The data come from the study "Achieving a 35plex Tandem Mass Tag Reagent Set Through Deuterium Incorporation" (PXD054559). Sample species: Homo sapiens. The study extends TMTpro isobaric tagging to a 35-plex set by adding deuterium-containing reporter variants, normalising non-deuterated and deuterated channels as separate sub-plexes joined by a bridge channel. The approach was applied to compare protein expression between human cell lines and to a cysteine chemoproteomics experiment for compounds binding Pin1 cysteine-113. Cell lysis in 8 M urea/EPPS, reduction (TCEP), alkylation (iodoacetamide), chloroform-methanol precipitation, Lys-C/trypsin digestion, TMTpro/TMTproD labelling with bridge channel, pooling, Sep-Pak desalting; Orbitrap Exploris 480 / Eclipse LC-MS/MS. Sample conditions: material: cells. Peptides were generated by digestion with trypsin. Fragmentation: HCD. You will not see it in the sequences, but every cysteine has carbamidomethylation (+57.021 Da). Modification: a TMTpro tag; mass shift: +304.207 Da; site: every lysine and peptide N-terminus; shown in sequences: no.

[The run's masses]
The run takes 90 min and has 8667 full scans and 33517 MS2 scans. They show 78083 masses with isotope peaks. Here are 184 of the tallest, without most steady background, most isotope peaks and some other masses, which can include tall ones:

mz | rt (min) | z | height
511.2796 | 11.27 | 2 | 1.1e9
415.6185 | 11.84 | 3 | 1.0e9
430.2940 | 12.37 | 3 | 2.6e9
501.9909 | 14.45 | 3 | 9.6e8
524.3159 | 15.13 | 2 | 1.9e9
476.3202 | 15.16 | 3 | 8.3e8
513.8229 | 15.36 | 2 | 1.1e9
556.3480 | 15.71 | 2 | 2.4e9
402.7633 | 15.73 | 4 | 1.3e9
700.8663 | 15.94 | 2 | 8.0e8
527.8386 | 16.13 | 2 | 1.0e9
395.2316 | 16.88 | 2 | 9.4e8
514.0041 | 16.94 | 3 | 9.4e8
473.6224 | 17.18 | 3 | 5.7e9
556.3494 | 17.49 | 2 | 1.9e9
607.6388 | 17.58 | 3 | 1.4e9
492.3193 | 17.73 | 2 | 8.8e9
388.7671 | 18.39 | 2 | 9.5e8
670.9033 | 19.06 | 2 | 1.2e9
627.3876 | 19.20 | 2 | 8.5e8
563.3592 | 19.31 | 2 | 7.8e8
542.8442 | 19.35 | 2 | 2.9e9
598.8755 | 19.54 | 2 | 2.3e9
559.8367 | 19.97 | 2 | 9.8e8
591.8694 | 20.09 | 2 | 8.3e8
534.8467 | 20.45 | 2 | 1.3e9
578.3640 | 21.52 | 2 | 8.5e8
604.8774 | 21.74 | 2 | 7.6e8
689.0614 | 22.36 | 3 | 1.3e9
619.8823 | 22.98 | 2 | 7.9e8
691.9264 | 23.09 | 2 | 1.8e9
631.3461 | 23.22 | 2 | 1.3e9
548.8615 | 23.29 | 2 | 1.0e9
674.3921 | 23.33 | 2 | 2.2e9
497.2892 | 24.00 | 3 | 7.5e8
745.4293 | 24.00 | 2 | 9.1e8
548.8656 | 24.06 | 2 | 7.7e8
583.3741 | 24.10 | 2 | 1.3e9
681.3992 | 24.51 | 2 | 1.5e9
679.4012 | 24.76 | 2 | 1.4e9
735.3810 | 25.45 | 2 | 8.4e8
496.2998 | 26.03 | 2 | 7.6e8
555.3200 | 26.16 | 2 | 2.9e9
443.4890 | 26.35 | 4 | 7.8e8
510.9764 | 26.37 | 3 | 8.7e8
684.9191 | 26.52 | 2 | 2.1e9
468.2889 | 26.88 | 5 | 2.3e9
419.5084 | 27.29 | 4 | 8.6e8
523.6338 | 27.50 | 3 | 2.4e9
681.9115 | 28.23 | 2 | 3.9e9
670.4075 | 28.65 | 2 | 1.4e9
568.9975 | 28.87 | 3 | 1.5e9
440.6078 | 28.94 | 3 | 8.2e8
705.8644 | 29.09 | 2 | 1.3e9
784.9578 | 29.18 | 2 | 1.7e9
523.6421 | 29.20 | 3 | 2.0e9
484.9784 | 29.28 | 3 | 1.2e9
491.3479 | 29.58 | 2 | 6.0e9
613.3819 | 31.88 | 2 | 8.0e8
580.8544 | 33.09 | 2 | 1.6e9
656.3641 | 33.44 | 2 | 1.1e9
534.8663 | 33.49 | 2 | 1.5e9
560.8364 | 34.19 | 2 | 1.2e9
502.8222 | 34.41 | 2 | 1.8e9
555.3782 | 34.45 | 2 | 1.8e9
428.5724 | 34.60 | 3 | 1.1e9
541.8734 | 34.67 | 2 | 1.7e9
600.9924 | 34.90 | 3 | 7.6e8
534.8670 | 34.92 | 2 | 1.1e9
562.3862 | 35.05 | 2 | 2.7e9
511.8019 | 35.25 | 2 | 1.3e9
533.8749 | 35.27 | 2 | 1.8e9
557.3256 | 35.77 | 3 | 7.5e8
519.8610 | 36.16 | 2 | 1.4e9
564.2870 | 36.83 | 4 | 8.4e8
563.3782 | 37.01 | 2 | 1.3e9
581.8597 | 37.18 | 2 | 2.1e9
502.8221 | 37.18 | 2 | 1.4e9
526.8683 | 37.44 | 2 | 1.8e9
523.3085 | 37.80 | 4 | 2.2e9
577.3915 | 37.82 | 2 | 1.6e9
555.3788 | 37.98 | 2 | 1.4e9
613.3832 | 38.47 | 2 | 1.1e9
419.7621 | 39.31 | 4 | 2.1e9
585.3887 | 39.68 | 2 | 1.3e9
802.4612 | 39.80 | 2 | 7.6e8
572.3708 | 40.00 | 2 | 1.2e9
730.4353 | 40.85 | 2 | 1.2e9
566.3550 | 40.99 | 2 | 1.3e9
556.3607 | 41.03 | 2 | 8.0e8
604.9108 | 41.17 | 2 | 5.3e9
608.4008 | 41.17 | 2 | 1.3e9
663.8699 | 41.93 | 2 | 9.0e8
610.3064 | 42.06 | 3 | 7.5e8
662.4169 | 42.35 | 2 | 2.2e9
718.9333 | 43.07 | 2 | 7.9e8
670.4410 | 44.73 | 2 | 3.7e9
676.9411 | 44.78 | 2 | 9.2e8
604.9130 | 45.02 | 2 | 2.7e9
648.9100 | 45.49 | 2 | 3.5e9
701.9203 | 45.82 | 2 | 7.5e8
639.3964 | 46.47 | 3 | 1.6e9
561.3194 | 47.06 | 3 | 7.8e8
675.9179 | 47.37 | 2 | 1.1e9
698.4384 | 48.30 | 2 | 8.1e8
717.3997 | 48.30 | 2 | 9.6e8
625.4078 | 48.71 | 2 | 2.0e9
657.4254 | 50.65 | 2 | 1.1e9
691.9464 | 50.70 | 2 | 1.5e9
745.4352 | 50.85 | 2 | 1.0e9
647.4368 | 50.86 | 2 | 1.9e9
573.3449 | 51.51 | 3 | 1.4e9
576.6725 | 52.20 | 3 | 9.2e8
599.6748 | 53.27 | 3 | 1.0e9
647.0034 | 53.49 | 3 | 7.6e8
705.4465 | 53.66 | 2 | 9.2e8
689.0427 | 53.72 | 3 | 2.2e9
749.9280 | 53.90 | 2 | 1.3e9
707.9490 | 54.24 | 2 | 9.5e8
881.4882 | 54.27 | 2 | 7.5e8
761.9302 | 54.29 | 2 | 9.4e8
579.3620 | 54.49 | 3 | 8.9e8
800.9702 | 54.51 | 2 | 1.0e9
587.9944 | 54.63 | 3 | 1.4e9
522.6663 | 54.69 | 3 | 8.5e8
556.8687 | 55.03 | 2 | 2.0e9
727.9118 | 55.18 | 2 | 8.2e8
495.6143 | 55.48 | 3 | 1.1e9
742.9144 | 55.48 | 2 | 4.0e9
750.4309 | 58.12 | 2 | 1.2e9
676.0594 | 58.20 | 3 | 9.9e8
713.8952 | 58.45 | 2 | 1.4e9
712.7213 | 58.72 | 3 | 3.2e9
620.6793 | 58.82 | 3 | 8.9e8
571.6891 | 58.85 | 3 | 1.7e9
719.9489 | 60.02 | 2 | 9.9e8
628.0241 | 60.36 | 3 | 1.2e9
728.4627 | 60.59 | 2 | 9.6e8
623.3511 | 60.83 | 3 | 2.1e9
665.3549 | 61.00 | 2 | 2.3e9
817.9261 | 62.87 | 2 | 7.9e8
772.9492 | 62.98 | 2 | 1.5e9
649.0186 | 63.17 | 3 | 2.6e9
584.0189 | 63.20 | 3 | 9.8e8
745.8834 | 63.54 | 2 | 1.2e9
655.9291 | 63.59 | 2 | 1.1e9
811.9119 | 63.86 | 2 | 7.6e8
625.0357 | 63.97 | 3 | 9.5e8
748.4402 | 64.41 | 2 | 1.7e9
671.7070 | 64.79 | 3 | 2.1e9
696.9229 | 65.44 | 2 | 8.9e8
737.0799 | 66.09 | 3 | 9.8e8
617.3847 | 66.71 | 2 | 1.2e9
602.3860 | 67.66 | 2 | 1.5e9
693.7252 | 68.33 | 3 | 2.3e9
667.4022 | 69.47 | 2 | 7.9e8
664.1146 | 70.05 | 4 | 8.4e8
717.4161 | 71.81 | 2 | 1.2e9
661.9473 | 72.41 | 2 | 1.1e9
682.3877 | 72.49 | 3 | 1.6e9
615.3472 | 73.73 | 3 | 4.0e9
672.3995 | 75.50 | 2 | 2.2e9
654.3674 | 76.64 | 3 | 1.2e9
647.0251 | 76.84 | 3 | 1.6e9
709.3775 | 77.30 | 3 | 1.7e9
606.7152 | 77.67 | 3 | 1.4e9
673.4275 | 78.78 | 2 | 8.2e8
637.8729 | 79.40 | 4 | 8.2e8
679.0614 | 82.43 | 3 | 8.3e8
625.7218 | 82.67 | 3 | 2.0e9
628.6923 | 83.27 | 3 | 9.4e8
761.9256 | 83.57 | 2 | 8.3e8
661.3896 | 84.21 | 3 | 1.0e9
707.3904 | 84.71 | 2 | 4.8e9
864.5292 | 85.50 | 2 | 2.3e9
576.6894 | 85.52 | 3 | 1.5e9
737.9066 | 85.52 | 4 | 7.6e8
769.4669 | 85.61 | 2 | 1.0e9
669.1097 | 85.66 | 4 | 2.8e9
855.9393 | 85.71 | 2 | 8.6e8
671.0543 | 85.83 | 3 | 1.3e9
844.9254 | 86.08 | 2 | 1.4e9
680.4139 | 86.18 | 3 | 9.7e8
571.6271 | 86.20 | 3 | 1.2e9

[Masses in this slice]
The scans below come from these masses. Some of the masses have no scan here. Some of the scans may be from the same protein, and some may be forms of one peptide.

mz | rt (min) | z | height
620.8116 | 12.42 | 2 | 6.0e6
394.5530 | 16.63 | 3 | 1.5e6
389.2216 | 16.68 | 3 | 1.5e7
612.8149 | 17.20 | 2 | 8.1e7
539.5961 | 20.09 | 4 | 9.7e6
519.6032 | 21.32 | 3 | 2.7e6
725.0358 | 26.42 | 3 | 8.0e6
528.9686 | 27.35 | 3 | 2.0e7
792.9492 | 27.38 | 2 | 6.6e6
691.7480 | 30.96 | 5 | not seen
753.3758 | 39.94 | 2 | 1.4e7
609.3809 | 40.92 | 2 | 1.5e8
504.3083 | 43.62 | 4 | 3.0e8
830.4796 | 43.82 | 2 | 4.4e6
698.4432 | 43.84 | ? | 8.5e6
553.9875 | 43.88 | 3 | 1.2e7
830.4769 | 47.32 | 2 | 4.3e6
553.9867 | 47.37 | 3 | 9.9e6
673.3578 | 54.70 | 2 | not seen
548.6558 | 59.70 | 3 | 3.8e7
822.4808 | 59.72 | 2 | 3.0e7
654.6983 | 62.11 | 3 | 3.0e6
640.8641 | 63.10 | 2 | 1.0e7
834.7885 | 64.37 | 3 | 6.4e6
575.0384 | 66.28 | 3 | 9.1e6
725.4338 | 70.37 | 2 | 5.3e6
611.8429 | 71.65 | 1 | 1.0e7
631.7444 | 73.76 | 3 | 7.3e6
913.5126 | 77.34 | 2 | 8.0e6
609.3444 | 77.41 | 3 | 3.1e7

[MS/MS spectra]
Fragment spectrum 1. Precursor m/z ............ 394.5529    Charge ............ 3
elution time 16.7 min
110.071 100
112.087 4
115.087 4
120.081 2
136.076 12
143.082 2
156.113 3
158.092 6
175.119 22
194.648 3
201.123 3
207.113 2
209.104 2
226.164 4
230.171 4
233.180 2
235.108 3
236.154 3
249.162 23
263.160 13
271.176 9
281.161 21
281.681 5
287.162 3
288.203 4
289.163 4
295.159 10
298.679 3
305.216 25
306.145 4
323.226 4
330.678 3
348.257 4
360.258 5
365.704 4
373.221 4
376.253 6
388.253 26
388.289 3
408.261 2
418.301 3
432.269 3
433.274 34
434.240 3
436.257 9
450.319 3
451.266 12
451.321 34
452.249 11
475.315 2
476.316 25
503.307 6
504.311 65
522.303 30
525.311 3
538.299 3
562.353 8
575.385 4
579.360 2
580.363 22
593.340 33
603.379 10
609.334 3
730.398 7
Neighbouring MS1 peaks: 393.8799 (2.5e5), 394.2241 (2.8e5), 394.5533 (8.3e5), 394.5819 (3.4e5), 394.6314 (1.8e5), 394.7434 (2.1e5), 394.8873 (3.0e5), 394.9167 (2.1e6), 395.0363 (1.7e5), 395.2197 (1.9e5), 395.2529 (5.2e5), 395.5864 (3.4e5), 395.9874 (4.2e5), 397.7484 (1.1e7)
Call: M(ox)HAAYIR (confidence 0.99)
From: NADH dehydrogenase [ubiquinone] iron-sulfur protein 2, mitochondrial (NDUFS2, O75306)
Fragment ions:
mz,ion
175.119,y1
288.203,y2
451.266,y3
522.303,y4
593.340,y5
730.398,y6
365.704,y6++
452.249,b1
295.159,b2++
330.678,b3++
158.092,y1-NH3
271.176,y2-NH3
434.240,y3-NH3
525.311,b2-CH4SO
373.221,p-CH4SO+++
306.145,internal AAY
110.071,H immonium
112.087,R-NH3 immonium
136.076,Y immonium
305.216,cleaved tag

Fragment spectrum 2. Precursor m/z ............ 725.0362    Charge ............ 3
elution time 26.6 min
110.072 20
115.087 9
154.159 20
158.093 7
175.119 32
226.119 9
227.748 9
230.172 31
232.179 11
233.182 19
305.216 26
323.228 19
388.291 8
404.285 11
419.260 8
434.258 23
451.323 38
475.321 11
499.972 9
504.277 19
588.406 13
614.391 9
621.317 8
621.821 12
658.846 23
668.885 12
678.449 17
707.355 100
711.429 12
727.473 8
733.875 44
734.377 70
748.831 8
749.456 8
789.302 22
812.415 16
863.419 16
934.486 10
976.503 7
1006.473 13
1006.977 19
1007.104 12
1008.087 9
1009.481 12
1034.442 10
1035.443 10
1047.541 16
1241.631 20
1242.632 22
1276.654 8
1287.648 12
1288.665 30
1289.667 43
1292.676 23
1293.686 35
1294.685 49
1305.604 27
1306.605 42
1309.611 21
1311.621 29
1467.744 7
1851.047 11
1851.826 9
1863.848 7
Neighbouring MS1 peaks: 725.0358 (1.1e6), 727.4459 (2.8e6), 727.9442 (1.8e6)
Call: EASDPQPEEADGGLK + a sodium ion in place of a proton (+21.982 Da) (site open) (confidence 0.40)
From: F-actin-capping protein subunit alpha-1 (CAPZA1, P52907), if the peptide is right
Fragment ions:
mz,ion
451.323,y1
678.449,y4
1241.631,y9
621.317,y9++
733.875,y11++
434.258,b1
707.355,b4
305.216,cleaved tag
621.821,y9++ iso1
734.377,y11++ iso1
1242.632,y9 iso1

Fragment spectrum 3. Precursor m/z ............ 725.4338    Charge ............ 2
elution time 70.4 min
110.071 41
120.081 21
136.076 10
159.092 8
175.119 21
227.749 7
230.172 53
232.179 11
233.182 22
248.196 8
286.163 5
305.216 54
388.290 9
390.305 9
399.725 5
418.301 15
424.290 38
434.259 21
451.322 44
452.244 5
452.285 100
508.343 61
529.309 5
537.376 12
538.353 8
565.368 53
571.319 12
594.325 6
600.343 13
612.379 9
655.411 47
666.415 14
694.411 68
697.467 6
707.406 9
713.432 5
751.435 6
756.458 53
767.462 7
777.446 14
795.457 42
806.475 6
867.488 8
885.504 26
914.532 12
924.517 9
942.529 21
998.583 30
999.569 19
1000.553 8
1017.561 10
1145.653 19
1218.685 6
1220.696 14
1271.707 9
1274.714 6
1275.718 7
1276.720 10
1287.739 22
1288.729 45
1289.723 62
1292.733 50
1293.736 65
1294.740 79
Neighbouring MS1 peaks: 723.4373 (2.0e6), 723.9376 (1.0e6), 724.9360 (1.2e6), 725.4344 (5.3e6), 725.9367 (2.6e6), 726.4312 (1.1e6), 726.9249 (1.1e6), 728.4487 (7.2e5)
Call: FLETFGK (confidence 0.99)
From: Intraflagellar transport protein 80 homolog (IFT80, Q9P2H3)
Fragment ions:
mz,ion
451.322,y1
508.343,y2
655.411,y3
756.458,y4
885.504,y5
998.583,y6
452.285,b1
565.368,b2
694.411,b3
795.457,b4
942.529,b5
867.488,y5-H2O
777.446,b4-H2O
924.517,b5-H2O
424.290,a1
537.376,a2
666.415,a3
767.462,a4
914.532,a5
120.081,F immonium
305.216,cleaved tag

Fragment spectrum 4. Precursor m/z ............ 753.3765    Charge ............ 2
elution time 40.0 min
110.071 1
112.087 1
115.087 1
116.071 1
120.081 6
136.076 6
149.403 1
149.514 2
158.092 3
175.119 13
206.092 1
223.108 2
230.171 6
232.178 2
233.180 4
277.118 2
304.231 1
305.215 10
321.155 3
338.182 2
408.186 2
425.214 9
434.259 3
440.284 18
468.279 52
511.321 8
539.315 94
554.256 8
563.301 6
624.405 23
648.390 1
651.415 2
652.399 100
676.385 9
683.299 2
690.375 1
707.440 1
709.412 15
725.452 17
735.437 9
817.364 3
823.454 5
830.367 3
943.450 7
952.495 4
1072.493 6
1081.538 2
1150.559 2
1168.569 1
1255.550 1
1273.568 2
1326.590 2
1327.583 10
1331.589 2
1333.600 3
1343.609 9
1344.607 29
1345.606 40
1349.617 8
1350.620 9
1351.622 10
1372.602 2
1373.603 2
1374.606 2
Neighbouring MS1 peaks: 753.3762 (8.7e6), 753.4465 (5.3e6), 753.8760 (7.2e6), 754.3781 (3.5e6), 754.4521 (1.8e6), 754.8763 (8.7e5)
Call: EEIFEESYR (confidence 0.99)
From: E3 ubiquitin-protein ligase SMURF1 (SMURF1, Q9HCE7) (or a close relative)
Fragment ions:
mz,ion
175.119,y1
338.182,y2
425.214,y3
554.256,y4
683.299,y5
830.367,y6
943.450,y7
1072.493,y8
434.259,b1
563.301,b2
676.385,b3
823.454,b4
952.495,b5
1081.538,b6
1168.569,b7
158.092,y1-NH3
321.155,y2-NH3
408.186,y3-NH3
1150.559,b7-H2O
648.390,a3
112.087,R-NH3 immonium
120.081,F immonium
136.076,Y immonium
305.215,cleaved tag

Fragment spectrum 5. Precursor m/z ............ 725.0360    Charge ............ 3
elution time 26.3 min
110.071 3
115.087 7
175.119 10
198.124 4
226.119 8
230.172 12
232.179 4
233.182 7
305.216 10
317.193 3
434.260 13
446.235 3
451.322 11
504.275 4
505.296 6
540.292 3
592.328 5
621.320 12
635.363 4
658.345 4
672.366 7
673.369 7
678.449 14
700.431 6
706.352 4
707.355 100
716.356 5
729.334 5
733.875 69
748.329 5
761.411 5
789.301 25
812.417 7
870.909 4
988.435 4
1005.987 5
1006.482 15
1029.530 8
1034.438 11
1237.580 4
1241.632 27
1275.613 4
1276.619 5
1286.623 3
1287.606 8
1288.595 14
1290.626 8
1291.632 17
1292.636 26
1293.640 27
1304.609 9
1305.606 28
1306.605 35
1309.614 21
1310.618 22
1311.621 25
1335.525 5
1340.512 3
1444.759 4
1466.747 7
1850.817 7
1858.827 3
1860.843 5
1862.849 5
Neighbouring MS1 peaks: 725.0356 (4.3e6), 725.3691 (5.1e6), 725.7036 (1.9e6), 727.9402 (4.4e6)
Call: EASDPQPEEADGGLK + a sodium ion in place of a proton (+21.982 Da) (site open) (confidence 0.90)
From: F-actin-capping protein subunit alpha-1 (CAPZA1, P52907)
Fragment ions:
mz,ion
451.322,y1
678.449,y4
1241.632,y9
621.320,y9++
1466.747,y11
733.875,y11++
434.260,b1
505.296,b2
592.328,b3
707.355,b4
1029.530,b7
1287.606,b9
305.216,cleaved tag

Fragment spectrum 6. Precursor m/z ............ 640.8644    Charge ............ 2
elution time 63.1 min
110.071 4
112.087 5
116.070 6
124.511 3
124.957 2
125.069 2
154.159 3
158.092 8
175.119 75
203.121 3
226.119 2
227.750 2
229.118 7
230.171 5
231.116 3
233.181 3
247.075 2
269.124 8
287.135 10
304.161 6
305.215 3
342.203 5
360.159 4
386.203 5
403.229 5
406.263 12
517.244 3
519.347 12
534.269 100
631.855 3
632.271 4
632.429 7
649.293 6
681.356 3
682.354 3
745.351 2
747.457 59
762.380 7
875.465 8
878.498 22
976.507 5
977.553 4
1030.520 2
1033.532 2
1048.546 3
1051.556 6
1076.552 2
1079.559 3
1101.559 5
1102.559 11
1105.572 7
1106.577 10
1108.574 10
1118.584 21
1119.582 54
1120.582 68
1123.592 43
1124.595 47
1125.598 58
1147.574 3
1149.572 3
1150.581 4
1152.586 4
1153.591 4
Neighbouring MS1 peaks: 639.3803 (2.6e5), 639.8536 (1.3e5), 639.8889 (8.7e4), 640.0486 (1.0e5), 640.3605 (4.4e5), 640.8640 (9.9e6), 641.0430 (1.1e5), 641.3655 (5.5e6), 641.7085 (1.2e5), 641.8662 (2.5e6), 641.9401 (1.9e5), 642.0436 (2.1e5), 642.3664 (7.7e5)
Call: TILDMVER (confidence 0.99)
From: Lysine-specific demethylase 4B (KDM4B, O94953)
Fragment ions:
mz,ion
175.119,y1
304.161,y2
403.229,y3
534.269,y4
649.293,y5
762.380,y6
875.465,y7
406.263,b1
519.347,b2
632.429,b3
747.457,b4
878.498,b5
158.092,y1-NH3
287.135,y2-NH3
386.203,y3-NH3
517.244,y4-NH3
632.271,y5-NH3
745.351,y6-NH3
631.855,p-H2O++
203.121,internal MV-CO
229.118,internal LD
231.116,internal MV
247.075,internal DM
342.203,internal ILD
360.159,internal LDM
112.087,R-NH3 immonium
305.215,cleaved tag

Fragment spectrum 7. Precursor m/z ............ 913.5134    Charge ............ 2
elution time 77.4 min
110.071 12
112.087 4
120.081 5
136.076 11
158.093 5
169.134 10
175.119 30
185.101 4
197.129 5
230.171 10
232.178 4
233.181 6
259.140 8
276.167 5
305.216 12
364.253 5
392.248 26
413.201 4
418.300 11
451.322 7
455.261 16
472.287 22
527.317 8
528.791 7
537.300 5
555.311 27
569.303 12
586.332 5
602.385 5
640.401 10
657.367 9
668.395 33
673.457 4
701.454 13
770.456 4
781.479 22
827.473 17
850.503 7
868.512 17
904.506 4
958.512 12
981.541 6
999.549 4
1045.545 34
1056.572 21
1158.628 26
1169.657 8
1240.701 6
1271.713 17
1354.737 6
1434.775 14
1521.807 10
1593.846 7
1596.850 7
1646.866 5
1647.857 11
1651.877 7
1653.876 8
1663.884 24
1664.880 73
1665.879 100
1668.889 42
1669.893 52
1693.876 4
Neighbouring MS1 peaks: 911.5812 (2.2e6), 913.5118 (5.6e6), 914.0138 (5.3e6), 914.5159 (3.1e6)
Call: SYLLSMGIANPVTR (confidence 0.99)
From: Vacuolar protein-sorting-associated protein 36 (VPS36, Q86VN1)
Fragment ions:
mz,ion
175.119,y1
276.167,y2
472.287,y4
586.332,y5
657.367,y6
770.456,y7
827.473,y8
958.512,y9
1045.545,y10
1158.628,y11
1271.713,y12
1434.775,y13
392.248,b1
555.311,b2
668.395,b3
781.479,b4
868.512,b5
999.549,b6
1056.572,b7
1169.657,b8
1240.701,b9
1354.737,b10
158.093,y1-NH3
259.140,y2-NH3
455.261,y4-NH3
569.303,y5-NH3
537.300,b2-H2O
850.503,b5-H2O
981.541,b6-H2O
364.253,a1
527.317,a2
640.401,a3
904.506,p-H2O++
169.134,internal PV-CO
197.129,internal PV
112.087,R-NH3 immonium
136.076,Y immonium
305.216,cleaved tag

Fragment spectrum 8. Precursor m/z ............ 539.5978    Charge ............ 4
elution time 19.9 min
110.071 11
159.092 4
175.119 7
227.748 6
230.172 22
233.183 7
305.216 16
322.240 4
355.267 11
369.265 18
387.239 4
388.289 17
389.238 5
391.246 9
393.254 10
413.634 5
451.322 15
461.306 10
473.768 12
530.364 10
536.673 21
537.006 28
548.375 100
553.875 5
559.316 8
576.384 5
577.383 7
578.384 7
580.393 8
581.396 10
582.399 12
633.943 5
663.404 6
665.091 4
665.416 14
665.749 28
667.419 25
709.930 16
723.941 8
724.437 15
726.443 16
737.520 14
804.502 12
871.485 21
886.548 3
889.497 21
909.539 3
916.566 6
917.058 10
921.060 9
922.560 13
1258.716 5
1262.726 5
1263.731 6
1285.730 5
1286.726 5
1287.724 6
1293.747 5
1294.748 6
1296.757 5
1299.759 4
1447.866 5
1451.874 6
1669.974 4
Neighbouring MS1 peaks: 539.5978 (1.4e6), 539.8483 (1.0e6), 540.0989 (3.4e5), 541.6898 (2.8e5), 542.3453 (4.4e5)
Call: KPKPEDPK (confidence 0.95)
From: Lysine-specific demethylase 4B (KDM4B, O94953)
Fragment ions:
mz,ion
451.322,y1
548.375,y2
663.404,y3
889.497,y5
709.930,y7++
737.520,b1
369.265,b1++
633.943,b3++
804.502,b6++
536.673,b6+++
530.364,y2-H2O
871.485,y5-H2O
305.216,cleaved tag
537.006,b6+++ iso1

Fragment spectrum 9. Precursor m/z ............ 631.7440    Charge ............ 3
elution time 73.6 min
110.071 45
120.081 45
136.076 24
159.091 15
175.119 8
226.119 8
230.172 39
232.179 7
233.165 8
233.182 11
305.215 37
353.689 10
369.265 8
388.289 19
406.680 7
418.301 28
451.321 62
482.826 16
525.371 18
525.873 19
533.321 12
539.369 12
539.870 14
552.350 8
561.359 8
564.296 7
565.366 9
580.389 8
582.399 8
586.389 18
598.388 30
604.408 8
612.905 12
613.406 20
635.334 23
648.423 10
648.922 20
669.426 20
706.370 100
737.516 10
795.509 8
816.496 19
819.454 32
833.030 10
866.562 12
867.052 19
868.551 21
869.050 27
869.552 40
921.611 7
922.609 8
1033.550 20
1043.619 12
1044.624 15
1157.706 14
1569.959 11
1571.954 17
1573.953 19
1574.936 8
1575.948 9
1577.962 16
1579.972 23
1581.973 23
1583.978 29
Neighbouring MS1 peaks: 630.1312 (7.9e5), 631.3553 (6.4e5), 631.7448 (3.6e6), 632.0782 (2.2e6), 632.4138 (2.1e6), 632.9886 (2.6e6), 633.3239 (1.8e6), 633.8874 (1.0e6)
Call: KIGGIFAFK (confidence 0.99)
From: Sterol carrier protein 2 (SCP2, P22307)
Fragment ions:
mz,ion
451.321,y1
598.388,y2
669.426,y3
816.496,y4
1043.619,y7
737.516,b1
369.265,b1++
482.826,b4++
539.369,b5++
612.905,b6++
648.423,b7++
120.081,F immonium
305.215,cleaved tag
539.870,b5++ iso1
1044.624,y7 iso1

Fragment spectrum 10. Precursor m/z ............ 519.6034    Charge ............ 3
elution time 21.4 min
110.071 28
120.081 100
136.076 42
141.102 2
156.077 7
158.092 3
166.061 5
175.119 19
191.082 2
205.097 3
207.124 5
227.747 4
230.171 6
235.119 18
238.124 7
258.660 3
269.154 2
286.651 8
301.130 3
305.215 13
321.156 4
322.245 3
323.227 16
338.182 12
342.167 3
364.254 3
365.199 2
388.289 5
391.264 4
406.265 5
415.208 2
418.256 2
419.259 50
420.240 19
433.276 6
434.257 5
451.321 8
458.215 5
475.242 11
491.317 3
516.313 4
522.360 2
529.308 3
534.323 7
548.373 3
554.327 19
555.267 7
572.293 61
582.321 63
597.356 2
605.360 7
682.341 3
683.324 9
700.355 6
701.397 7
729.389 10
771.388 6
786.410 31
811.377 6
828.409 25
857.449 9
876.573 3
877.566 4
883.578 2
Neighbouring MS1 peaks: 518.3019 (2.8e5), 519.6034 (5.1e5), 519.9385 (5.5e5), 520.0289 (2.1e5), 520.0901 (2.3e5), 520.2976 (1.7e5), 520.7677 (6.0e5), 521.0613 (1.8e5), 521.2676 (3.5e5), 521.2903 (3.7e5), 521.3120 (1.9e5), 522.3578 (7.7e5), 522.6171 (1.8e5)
Call: NYFGAQPHYR (confidence 0.99)
From: Centrosomal protein of 57 kDa (CEP57, Q86XR8)
Fragment ions:
mz,ion
175.119,y1
338.182,y2
475.242,y3
238.124,y3++
572.293,y4
286.651,y4++
700.355,y5
771.388,y6
828.409,y7
419.259,b1
582.321,b2
729.389,b3
786.410,b4
857.449,b5
158.092,y1-NH3
321.156,y2-NH3
458.215,y3-NH3
555.267,y4-NH3
683.324,y5-NH3
342.167,y5-NH3++
811.377,y7-NH3
391.264,a1
554.327,a2
701.397,a3
205.097,internal FG
207.124,internal PH-CO
235.119,internal PH
301.130,internal HY
110.071,H immonium
120.081,F immonium
136.076,Y immonium
305.215,cleaved tag

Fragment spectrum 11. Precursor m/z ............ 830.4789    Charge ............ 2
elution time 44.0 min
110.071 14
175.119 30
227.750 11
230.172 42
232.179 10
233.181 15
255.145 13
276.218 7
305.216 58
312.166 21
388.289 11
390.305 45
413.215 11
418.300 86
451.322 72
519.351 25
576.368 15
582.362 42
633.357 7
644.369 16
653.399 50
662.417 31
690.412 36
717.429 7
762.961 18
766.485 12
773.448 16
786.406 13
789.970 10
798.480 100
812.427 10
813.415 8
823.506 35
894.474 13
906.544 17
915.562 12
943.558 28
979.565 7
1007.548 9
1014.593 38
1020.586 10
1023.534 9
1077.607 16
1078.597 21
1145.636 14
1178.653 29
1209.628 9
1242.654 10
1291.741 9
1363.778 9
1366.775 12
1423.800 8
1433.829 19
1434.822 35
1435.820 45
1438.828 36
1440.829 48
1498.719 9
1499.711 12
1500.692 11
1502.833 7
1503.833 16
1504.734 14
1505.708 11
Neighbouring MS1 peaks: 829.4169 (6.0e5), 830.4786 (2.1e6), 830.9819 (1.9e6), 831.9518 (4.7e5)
Call: ITGNM(ox)GLAMK (confidence 0.99)
From: Sterol carrier protein 2 (SCP2, P22307)
Fragment ions:
mz,ion
451.322,y1
582.362,y2
653.399,y3
766.485,y4
823.506,y5
1242.654,y9
418.300,b1
519.351,b2
576.368,b3
690.412,b4
894.474,b6
1007.548,b7
1078.597,b8
1209.628,b9
906.544,y6-CH4SO
1020.586,y7-CH4SO
1077.607,y8-CH4SO
1178.653,y9-CH4SO
773.448,b5-CH4SO
943.558,b7-CH4SO
1014.593,b8-CH4SO
1145.636,b9-CH4SO
390.305,a1
662.417,a4
979.565,a7
798.480,p-CH4SO++
305.216,cleaved tag

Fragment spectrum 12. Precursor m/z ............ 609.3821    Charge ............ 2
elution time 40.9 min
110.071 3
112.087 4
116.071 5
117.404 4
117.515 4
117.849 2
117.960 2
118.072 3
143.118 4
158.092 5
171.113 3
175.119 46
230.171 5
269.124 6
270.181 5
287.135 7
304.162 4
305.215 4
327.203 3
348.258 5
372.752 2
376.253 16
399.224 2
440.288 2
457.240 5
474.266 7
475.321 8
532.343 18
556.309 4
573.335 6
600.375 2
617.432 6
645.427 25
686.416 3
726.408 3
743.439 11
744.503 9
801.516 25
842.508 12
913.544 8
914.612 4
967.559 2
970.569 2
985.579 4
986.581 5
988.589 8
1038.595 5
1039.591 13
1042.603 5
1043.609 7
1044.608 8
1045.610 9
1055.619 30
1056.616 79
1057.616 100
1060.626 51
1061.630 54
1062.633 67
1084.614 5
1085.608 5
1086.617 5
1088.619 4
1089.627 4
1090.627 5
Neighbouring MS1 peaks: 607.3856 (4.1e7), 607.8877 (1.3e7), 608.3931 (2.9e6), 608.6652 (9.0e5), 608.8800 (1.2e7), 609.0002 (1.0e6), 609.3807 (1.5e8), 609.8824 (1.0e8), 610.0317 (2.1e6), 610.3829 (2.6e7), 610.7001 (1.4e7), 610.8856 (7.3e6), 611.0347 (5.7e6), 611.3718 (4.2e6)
Call: AVGIVGIER (confidence 0.99)
From: Vacuolar protein-sorting-associated protein 36 (VPS36, Q86VN1)
Fragment ions:
mz,ion
175.119,y1
304.162,y2
474.266,y4
573.335,y5
686.416,y6
743.439,y7
842.508,y8
376.253,b1
475.321,b2
532.343,b3
645.427,b4
744.503,b5
801.516,b6
914.612,b7
158.092,y1-NH3
287.135,y2-NH3
457.240,y4-NH3
556.309,y5-NH3
726.408,y7-NH3
348.258,a1
617.432,a4
600.375,p-H2O++
270.181,internal VGI
327.203,internal GIVG
399.224,internal VGIE
112.087,R-NH3 immonium
305.215,cleaved tag

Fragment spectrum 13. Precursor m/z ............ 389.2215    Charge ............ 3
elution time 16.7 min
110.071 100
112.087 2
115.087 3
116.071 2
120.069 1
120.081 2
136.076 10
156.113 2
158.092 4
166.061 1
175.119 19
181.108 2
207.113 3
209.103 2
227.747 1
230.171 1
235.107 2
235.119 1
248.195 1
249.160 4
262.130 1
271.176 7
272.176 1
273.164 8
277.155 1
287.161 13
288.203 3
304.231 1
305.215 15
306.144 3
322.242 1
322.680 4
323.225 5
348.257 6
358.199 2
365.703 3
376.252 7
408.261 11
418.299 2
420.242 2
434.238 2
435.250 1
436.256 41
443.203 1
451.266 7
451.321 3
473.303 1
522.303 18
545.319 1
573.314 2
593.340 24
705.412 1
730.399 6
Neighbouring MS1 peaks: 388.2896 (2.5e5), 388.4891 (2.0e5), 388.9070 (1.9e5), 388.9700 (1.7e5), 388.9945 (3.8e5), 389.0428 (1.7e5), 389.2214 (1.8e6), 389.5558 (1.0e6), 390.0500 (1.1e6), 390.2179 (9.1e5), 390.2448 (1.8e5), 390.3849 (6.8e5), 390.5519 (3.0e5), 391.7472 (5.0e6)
Relative to scan 1, the neutral mass is about 15.99 Da lighter. The peaks in common include that scan's y1, y2, y3, y4, y5, y6 and y6++. Moved by the same mass, divided by the ion's charge: that scan's b1 to 436.256, b2++ to 287.161, b3++ to 322.680.
Call: MHAAYIR (confidence 0.99)
From: NADH dehydrogenase [ubiquinone] iron-sulfur protein 2, mitochondrial (NDUFS2, O75306)
Fragment ions:
mz,ion
175.119,y1
288.203,y2
451.266,y3
522.303,y4
593.340,y5
730.399,y6
365.703,y6++
436.256,b1
573.314,b2
287.161,b2++
322.680,b3++
358.199,b4++
158.092,y1-NH3
271.176,y2-NH3
434.238,y3-NH3
408.261,a1
545.319,a2
181.108,internal HA-CO
207.113,internal AY-CO
209.103,internal HA
235.107,internal AY
249.160,internal YI-CO
277.155,internal YI
306.144,internal AAY
443.203,internal HAAY
110.071,H immonium
112.087,R-NH3 immonium
136.076,Y immonium
305.215,cleaved tag

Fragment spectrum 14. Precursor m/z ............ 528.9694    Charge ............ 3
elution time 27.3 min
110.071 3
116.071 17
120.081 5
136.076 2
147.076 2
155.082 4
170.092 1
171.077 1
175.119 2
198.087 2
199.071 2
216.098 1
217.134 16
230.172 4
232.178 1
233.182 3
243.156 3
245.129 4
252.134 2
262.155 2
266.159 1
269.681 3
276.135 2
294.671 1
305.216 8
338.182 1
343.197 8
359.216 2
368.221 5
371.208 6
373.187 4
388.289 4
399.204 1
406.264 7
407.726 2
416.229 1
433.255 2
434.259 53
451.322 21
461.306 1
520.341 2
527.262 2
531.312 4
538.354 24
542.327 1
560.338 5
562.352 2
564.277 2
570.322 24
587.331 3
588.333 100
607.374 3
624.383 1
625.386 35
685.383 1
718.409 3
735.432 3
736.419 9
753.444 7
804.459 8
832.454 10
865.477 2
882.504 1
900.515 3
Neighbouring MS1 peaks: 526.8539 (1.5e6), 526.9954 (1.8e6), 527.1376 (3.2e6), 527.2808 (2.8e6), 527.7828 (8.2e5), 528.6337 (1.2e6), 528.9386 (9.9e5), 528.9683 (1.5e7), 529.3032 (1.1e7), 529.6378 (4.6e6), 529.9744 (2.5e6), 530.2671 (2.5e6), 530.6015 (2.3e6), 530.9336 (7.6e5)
Call: EPGPFQSSK (confidence 0.99)
From: Vacuolar protein-sorting-associated protein 36 (VPS36, Q86VN1)
Fragment ions:
mz,ion
451.322,y1
538.354,y2
269.681,y2++
625.386,y3
753.444,y4
900.515,y5
434.259,b1
531.312,b2
588.333,b3
685.383,b4
832.454,b5
520.341,y2-H2O
607.374,y3-H2O
735.432,y4-H2O
736.419,y4-NH3
368.221,y4-H2O++
882.504,y5-H2O
570.322,b3-H2O
406.264,a1
560.338,a3
804.459,a5
155.082,internal PG
198.087,internal QS-H2O
216.098,internal QS
217.134,internal PF-CO
245.129,internal PF
252.134,internal PGP
276.135,internal FQ
373.187,internal PFQ
399.204,internal PGPF
527.262,internal PGPFQ
120.081,F immonium
305.216,cleaved tag

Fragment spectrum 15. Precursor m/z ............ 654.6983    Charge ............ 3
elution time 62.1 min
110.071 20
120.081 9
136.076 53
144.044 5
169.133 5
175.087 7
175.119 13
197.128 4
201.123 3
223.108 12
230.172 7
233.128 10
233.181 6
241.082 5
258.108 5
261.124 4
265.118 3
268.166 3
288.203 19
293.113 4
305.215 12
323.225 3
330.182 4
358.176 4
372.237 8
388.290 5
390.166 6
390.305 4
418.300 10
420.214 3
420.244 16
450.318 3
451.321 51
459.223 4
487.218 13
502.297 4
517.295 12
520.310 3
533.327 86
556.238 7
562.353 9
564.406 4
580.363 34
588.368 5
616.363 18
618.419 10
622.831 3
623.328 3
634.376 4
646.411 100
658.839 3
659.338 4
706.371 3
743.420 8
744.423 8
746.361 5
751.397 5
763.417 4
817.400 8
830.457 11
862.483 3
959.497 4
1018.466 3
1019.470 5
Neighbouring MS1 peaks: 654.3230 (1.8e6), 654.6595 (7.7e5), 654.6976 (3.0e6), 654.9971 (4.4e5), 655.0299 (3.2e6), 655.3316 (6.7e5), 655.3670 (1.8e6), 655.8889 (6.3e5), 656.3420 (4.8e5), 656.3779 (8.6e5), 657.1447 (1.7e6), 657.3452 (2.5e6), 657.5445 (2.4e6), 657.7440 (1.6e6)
Call: IDIPPYESYEK (confidence 0.99)
From: E3 ubiquitin-protein ligase SMURF1 (SMURF1, Q9HCE7) (or a close relative)
Fragment ions:
mz,ion
451.321,y1
580.363,y2
743.420,y3
830.457,y4
959.497,y5
658.839,y8++
418.300,b1
533.327,b2
646.411,b3
562.353,y2-H2O
706.371,y9-H2O++
390.305,a1
618.419,a3
233.128,internal PY-CO
261.124,internal PY
265.118,internal YE-CO
293.113,internal YE
358.176,internal PPY
390.166,internal PYE
487.218,internal PPYE
136.076,Y immonium
305.215,cleaved tag
659.338,y8++ iso1

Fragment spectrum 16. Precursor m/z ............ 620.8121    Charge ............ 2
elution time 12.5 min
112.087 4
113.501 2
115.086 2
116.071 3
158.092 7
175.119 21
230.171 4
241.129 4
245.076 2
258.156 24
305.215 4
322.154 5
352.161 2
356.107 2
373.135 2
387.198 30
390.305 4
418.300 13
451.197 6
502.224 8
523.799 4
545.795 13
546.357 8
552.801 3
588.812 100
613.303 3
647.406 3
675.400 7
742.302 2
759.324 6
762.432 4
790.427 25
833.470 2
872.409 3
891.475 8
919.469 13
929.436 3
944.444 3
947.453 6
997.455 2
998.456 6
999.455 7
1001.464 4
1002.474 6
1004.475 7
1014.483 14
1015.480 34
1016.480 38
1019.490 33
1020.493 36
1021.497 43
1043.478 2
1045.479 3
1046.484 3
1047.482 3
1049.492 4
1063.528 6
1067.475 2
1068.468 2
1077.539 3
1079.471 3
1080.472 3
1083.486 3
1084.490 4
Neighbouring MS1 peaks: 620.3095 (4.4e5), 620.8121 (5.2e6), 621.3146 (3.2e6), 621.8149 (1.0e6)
Call: LQEDEM(ox)R (confidence 0.98)
From: UBX domain-containing protein 1 (UBXN1, Q04323)
Fragment ions:
mz,ion
175.119,y1
322.154,y2
451.197,y3
418.300,b1
546.357,b2
675.400,b3
790.427,b4
919.469,b5
158.092,y1-NH3
258.156,y2-CH4SO
387.198,y3-CH4SO
502.224,y4-CH4SO
759.324,y6-CH4SO
390.305,a1
647.406,a3
762.432,a4
891.475,a5
588.812,p-CH4SO++
112.087,R-NH3 immonium
305.215,cleaved tag

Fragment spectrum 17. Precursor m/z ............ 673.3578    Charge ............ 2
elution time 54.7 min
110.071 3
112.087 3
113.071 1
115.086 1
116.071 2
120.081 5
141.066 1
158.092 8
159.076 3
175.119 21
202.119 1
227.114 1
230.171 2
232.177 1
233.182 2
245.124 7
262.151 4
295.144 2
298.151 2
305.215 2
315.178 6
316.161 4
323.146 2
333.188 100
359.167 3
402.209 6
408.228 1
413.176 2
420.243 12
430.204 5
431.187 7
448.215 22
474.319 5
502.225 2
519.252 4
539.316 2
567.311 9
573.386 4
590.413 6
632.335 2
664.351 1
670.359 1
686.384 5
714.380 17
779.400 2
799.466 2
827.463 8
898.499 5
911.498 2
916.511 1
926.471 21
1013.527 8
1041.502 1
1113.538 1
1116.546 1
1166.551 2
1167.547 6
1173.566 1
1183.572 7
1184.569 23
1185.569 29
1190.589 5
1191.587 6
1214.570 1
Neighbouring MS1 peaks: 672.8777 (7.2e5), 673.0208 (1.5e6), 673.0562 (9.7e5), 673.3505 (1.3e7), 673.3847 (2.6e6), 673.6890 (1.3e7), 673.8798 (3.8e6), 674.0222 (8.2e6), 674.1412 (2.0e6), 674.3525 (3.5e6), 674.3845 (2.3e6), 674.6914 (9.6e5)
Call: not identified

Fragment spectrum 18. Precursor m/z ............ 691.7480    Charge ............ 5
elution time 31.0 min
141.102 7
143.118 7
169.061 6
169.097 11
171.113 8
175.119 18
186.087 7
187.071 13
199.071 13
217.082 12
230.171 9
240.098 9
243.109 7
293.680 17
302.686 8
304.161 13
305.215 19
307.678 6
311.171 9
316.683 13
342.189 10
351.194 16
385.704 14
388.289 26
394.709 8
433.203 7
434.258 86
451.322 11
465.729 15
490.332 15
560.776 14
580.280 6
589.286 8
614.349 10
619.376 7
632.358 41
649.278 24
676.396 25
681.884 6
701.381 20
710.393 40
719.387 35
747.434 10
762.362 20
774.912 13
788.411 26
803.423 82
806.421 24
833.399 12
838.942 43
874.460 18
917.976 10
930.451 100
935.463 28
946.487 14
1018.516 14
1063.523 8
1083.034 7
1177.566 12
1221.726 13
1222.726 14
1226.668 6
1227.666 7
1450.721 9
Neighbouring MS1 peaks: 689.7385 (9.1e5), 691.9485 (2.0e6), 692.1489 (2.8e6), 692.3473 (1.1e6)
Call: EPTSSEQGGLEGSGSAAGEGKPALSEEER (confidence 0.99)
From: UBX domain-containing protein 1 (UBXN1, Q04323)
Fragment ions:
mz,ion
175.119,y1
304.161,y2
433.203,y3
649.278,y5
762.362,y6
833.399,y7
930.451,y8
465.729,y8++
681.884,y9++
710.393,y10++
774.912,y11++
803.423,y12++
838.942,y13++
874.460,y14++
917.976,y15++
946.487,y16++
1018.516,y18++
1083.034,y19++
434.258,b1
632.358,b3
719.387,b4
806.421,b5
935.463,b6
1063.523,b7
1177.566,b9
614.349,b3-H2O
701.381,b4-H2O
788.411,b5-H2O
141.102,internal PA-CO
143.118,internal GL-CO
169.061,internal EG-H2O
169.097,internal PA
171.113,internal GL
186.087,internal QG
187.071,internal EG
199.071,internal SE-H2O
217.082,internal SE
243.109,internal QGG
490.332,internal GK
619.376,internal EGK
676.396,internal GEGK
305.215,cleaved tag

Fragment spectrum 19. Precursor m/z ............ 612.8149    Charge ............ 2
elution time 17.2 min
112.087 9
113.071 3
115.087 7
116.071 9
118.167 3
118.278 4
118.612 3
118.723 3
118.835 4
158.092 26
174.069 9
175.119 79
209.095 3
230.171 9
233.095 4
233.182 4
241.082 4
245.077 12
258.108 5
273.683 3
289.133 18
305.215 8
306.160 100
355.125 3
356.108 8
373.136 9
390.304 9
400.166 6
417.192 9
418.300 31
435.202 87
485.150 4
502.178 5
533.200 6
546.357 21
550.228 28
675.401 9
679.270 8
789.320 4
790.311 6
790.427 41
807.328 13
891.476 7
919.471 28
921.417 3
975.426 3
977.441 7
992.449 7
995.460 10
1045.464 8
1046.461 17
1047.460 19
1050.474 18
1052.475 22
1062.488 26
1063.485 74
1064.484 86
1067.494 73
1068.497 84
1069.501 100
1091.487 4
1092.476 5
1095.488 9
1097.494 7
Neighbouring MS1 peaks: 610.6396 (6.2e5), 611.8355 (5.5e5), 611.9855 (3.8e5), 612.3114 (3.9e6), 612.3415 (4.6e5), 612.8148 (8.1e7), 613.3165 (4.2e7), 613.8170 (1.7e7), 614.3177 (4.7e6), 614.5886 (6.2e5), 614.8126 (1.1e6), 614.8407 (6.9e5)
Against scan 16, the neutral mass is about 15.99 Da lighter. Shared peaks include scan 16's b1, b2, b3, b4, b5 and y1. Shifted by that mass: that scan's y2 to 306.160, y3 to 435.202.
Call: LQEDEMR (confidence 0.99)
From: UBX domain-containing protein 1 (UBXN1, Q04323)
Fragment ions:
mz,ion
175.119,y1
306.160,y2
435.202,y3
550.228,y4
679.270,y5
807.328,y6
418.300,b1
546.357,b2
675.401,b3
790.427,b4
919.471,b5
158.092,y1-NH3
289.133,y2-NH3
417.192,y3-H2O
533.200,y4-NH3
789.320,y6-H2O
790.311,y6-NH3
390.304,a1
891.476,a5
245.077,internal ED
258.108,internal QE
355.125,internal QED-H2O
373.136,internal QED
502.178,internal QEDE
112.087,R-NH3 immonium
305.215,cleaved tag

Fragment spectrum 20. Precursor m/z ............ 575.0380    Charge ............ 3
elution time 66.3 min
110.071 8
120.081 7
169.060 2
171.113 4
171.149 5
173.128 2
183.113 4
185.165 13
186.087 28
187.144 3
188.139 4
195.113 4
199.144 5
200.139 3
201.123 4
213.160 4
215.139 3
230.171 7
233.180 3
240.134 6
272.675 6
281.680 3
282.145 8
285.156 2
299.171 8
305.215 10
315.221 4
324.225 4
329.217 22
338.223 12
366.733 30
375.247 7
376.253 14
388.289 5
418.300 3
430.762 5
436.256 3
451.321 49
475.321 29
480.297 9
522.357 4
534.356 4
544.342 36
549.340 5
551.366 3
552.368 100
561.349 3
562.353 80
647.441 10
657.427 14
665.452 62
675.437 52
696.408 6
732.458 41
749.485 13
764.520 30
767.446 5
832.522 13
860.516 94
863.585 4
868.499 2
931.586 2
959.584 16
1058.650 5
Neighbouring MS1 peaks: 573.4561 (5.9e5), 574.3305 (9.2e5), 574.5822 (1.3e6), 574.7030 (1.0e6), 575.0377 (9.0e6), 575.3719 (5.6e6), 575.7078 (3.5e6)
Call: AVSLGQVVITK (confidence 0.99)
From: Lysine-specific demethylase 4B (KDM4B, O94953)
Fragment ions:
mz,ion
451.321,y1
552.368,y2
665.452,y3
764.520,y4
863.585,y5
376.253,b1
475.321,b2
562.353,b3
675.437,b4
732.458,b5
860.516,b6
959.584,b7
1058.650,b8
647.441,y3-H2O
324.225,y3-H2O++
544.342,b3-H2O
657.427,b4-H2O
534.356,a3
832.522,a6
931.586,a7
171.113,internal LG
171.149,internal VV-CO
173.128,internal SL-CO
183.113,internal SL-H2O
185.165,internal VI-CO
186.087,internal GQ
187.144,internal IT-CO
199.144,internal VV
201.123,internal SL
213.160,internal VI
215.139,internal IT
285.156,internal GQV
299.171,internal LGQ
305.215,cleaved tag

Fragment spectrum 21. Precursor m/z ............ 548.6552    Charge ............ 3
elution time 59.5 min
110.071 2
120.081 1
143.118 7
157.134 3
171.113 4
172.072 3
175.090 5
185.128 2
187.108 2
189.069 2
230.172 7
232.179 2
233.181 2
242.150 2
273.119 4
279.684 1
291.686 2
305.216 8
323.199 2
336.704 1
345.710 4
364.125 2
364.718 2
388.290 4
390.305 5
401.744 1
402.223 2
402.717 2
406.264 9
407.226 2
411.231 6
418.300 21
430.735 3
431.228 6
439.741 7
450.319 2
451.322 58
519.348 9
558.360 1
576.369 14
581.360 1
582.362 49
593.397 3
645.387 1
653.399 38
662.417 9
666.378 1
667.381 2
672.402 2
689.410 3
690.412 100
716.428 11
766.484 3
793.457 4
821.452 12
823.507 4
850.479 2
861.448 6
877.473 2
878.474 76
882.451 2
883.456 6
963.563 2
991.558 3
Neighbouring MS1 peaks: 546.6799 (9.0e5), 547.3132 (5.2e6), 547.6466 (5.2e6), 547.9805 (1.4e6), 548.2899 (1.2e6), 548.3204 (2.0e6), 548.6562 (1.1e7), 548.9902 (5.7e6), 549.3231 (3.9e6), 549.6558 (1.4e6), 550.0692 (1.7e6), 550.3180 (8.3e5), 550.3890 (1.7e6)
Against scan 11, this peptide measures about 16.00 Da lighter. Recurring here: scan 11's b2, b3, b4, y1, y2, y3, y4 and y5. Moved by the same mass: scan 11's b6 to 878.474, b7 to 991.558.
Call: ITGNMGLAMK (confidence 0.99)
From: Sterol carrier protein 2 (SCP2, P22307)
Fragment ions:
mz,ion
451.322,y1
582.362,y2
291.686,y2++
653.399,y3
766.484,y4
823.507,y5
418.300,b1
519.348,b2
576.369,b3
690.412,b4
821.452,b5
878.474,b6
991.558,b7
558.360,b3-H2O
672.402,b4-H2O
861.448,b6-NH3
390.305,a1
662.417,a4
793.457,a5
850.479,a6
963.563,a7
143.118,internal GL-CO
157.134,internal LA-CO
171.113,internal GL
172.072,internal GN
185.128,internal LA
189.069,internal MG
242.150,internal GLA
273.119,internal TGN
305.216,cleaved tag

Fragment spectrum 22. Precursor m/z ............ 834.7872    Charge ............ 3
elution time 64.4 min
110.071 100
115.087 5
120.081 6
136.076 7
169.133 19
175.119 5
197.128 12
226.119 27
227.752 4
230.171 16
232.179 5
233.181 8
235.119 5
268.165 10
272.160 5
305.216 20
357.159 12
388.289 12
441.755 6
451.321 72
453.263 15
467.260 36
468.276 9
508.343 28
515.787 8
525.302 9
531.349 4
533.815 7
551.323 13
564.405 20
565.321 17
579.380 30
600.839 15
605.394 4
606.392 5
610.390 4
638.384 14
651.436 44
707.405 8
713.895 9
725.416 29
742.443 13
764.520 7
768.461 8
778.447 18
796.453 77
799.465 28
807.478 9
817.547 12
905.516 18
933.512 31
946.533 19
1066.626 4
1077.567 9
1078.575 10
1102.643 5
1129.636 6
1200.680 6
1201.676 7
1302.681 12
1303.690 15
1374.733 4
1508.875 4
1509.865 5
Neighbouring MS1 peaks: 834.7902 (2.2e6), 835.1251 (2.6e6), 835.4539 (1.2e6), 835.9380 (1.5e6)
Call: YGLSAHPVAPQMFGYAGK (confidence 0.99)
From: Sterol carrier protein 2 (SCP2, P22307)
Fragment ions:
mz,ion
451.321,y1
508.343,y2
579.380,y3
742.443,y4
799.465,y5
946.533,y6
1077.567,y7
1302.681,y9
468.276,b1
525.302,b2
638.384,b3
725.416,b4
796.453,b5
933.512,b6
467.260,b6++
515.787,b7++
1129.636,b8
565.321,b8++
1200.680,b9
600.839,b9++
707.405,b4-H2O
778.447,b5-H2O
610.390,a3
768.461,a5
905.516,a6
169.133,internal PV-CO
197.128,internal PV
226.119,internal PQ
235.119,internal HP
268.165,internal PVA
272.160,internal LSA
357.159,internal PQM
110.071,H immonium
120.081,F immonium
136.076,Y immonium
305.216,cleaved tag
1078.575,y7 iso1
1201.676,b9 iso1
1303.690,y9 iso1

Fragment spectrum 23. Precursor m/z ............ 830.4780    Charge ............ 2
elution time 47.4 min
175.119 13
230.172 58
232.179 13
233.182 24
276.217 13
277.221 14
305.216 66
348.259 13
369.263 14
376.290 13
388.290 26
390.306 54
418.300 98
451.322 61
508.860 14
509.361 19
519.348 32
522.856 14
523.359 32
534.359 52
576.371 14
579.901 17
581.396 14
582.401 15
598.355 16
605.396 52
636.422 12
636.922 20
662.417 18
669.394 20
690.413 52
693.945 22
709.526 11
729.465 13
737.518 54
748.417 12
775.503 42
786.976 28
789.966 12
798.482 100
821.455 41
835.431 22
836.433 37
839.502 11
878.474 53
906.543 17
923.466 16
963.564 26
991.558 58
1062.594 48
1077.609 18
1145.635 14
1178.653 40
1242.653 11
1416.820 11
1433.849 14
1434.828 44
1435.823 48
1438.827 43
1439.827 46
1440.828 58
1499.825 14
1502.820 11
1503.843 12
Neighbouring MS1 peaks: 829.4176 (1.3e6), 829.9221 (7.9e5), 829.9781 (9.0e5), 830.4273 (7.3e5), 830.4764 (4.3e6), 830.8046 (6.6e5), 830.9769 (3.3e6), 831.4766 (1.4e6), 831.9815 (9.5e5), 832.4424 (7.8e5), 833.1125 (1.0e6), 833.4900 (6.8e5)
The same precursor as scan 11, but 3 min later. A modification may sit on another residue here, which would move the fragments between the two sites. Recurring here: that scan's b1, b2, b3, b4, y1 and y9.
Call: ITGNMGLAM(ox)K (confidence 0.99)
From: Sterol carrier protein 2 (SCP2, P22307)
Fragment ions:
mz,ion
451.322,y1
598.355,y2
669.394,y3
839.502,y5
1242.653,y9
418.300,b1
519.348,b2
576.371,b3
690.413,b4
821.455,b5
878.474,b6
991.558,b7
1062.594,b8
534.359,y2-CH4SO
605.396,y3-CH4SO
775.503,y5-CH4SO
906.543,y6-CH4SO
1077.609,y8-CH4SO
1178.653,y9-CH4SO
1145.635,b9-CH4SO
390.306,a1
662.417,a4
963.564,a7
798.482,p-CH4SO++
305.216,cleaved tag

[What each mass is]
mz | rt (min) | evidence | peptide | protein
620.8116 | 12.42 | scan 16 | LQEDEM(ox)R | UBXN1
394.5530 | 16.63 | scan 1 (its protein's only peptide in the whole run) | M(ox)HAAYIR | NDUFS2 (rests on one peptide)
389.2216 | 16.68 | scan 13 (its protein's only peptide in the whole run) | MHAAYIR | NDUFS2 (rests on one peptide)
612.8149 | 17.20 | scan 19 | LQEDEMR | UBXN1
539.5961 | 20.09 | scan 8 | KPKPEDPK | KDM4B
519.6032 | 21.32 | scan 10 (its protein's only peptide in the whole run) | NYFGAQPHYR | CEP57 (rests on one peptide)
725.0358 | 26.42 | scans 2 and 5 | EASDPQPEEADGGLK plus a sodium ion in place of a proton (+21.982 Da), site not determined | CAPZA1
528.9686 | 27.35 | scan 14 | EPGPFQSSK | VPS36
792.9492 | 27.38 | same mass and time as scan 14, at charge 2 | EPGPFQSSK | VPS36
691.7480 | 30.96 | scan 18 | EPTSSEQGGLEGSGSAAGEGKPALSEEER | UBXN1
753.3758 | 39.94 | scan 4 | EEIFEESYR | SMURF1 (or a close relative)
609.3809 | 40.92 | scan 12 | AVGIVGIER | VPS36
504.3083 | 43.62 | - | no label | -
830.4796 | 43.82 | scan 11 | ITGNM(ox)GLAMK | SCP2
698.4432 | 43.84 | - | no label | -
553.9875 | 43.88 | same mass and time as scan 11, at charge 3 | ITGNM(ox)GLAMK | SCP2
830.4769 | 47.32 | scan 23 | ITGNMGLAM(ox)K | SCP2
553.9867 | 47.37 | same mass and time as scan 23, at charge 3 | ITGNMGLAM(ox)K | SCP2
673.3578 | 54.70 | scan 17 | no label | -
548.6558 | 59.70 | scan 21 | ITGNMGLAMK | SCP2
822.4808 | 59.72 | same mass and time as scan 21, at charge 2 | ITGNMGLAMK | SCP2
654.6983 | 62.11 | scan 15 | IDIPPYESYEK | SMURF1 (or a close relative)
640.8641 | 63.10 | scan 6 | TILDMVER | KDM4B
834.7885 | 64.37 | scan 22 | YGLSAHPVAPQMFGYAGK | SCP2
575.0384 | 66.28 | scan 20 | AVSLGQVVITK | KDM4B
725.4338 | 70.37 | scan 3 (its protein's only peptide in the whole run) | FLETFGK | IFT80 (rests on one peptide)
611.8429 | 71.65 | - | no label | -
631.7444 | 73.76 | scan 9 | KIGGIFAFK | SCP2
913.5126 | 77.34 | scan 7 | SYLLSMGIANPVTR | VPS36
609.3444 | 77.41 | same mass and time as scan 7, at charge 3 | SYLLSMGIANPVTR | VPS36

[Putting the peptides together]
- Scans 4 and 15: 2 peptides of E3 ubiquitin-protein ligase SMURF1 (SMURF1, Q9HCE7). These scans cover residues 406-414 and 729-739 of its 757 residues. Each could also come from a close relative.
- Scans 6, 8 and 20: 3 peptides of Lysine-specific demethylase 4B (KDM4B, O94953). These scans cover residues 156-163, 382-389 and 918-928 of its 1096 residues.
- Scans 7, 12 and 14: 3 peptides of Vacuolar protein-sorting-associated protein 36 (VPS36, Q86VN1). These scans cover residues 94-102, 153-161 and 219-232 of its 386 residues.
- Scans 9, 11, 21, 22 and 23: 3 peptides of Sterol carrier protein 2 (SCP2, P22307). These scans cover residues 151-168, 454-462 and 525-534 of its 547 residues.
- Scans 16, 18 and 19: 2 peptides of UBX domain-containing protein 1 (UBXN1, Q04323). These scans cover residues 63-91 and 138-144 of its 297 residues.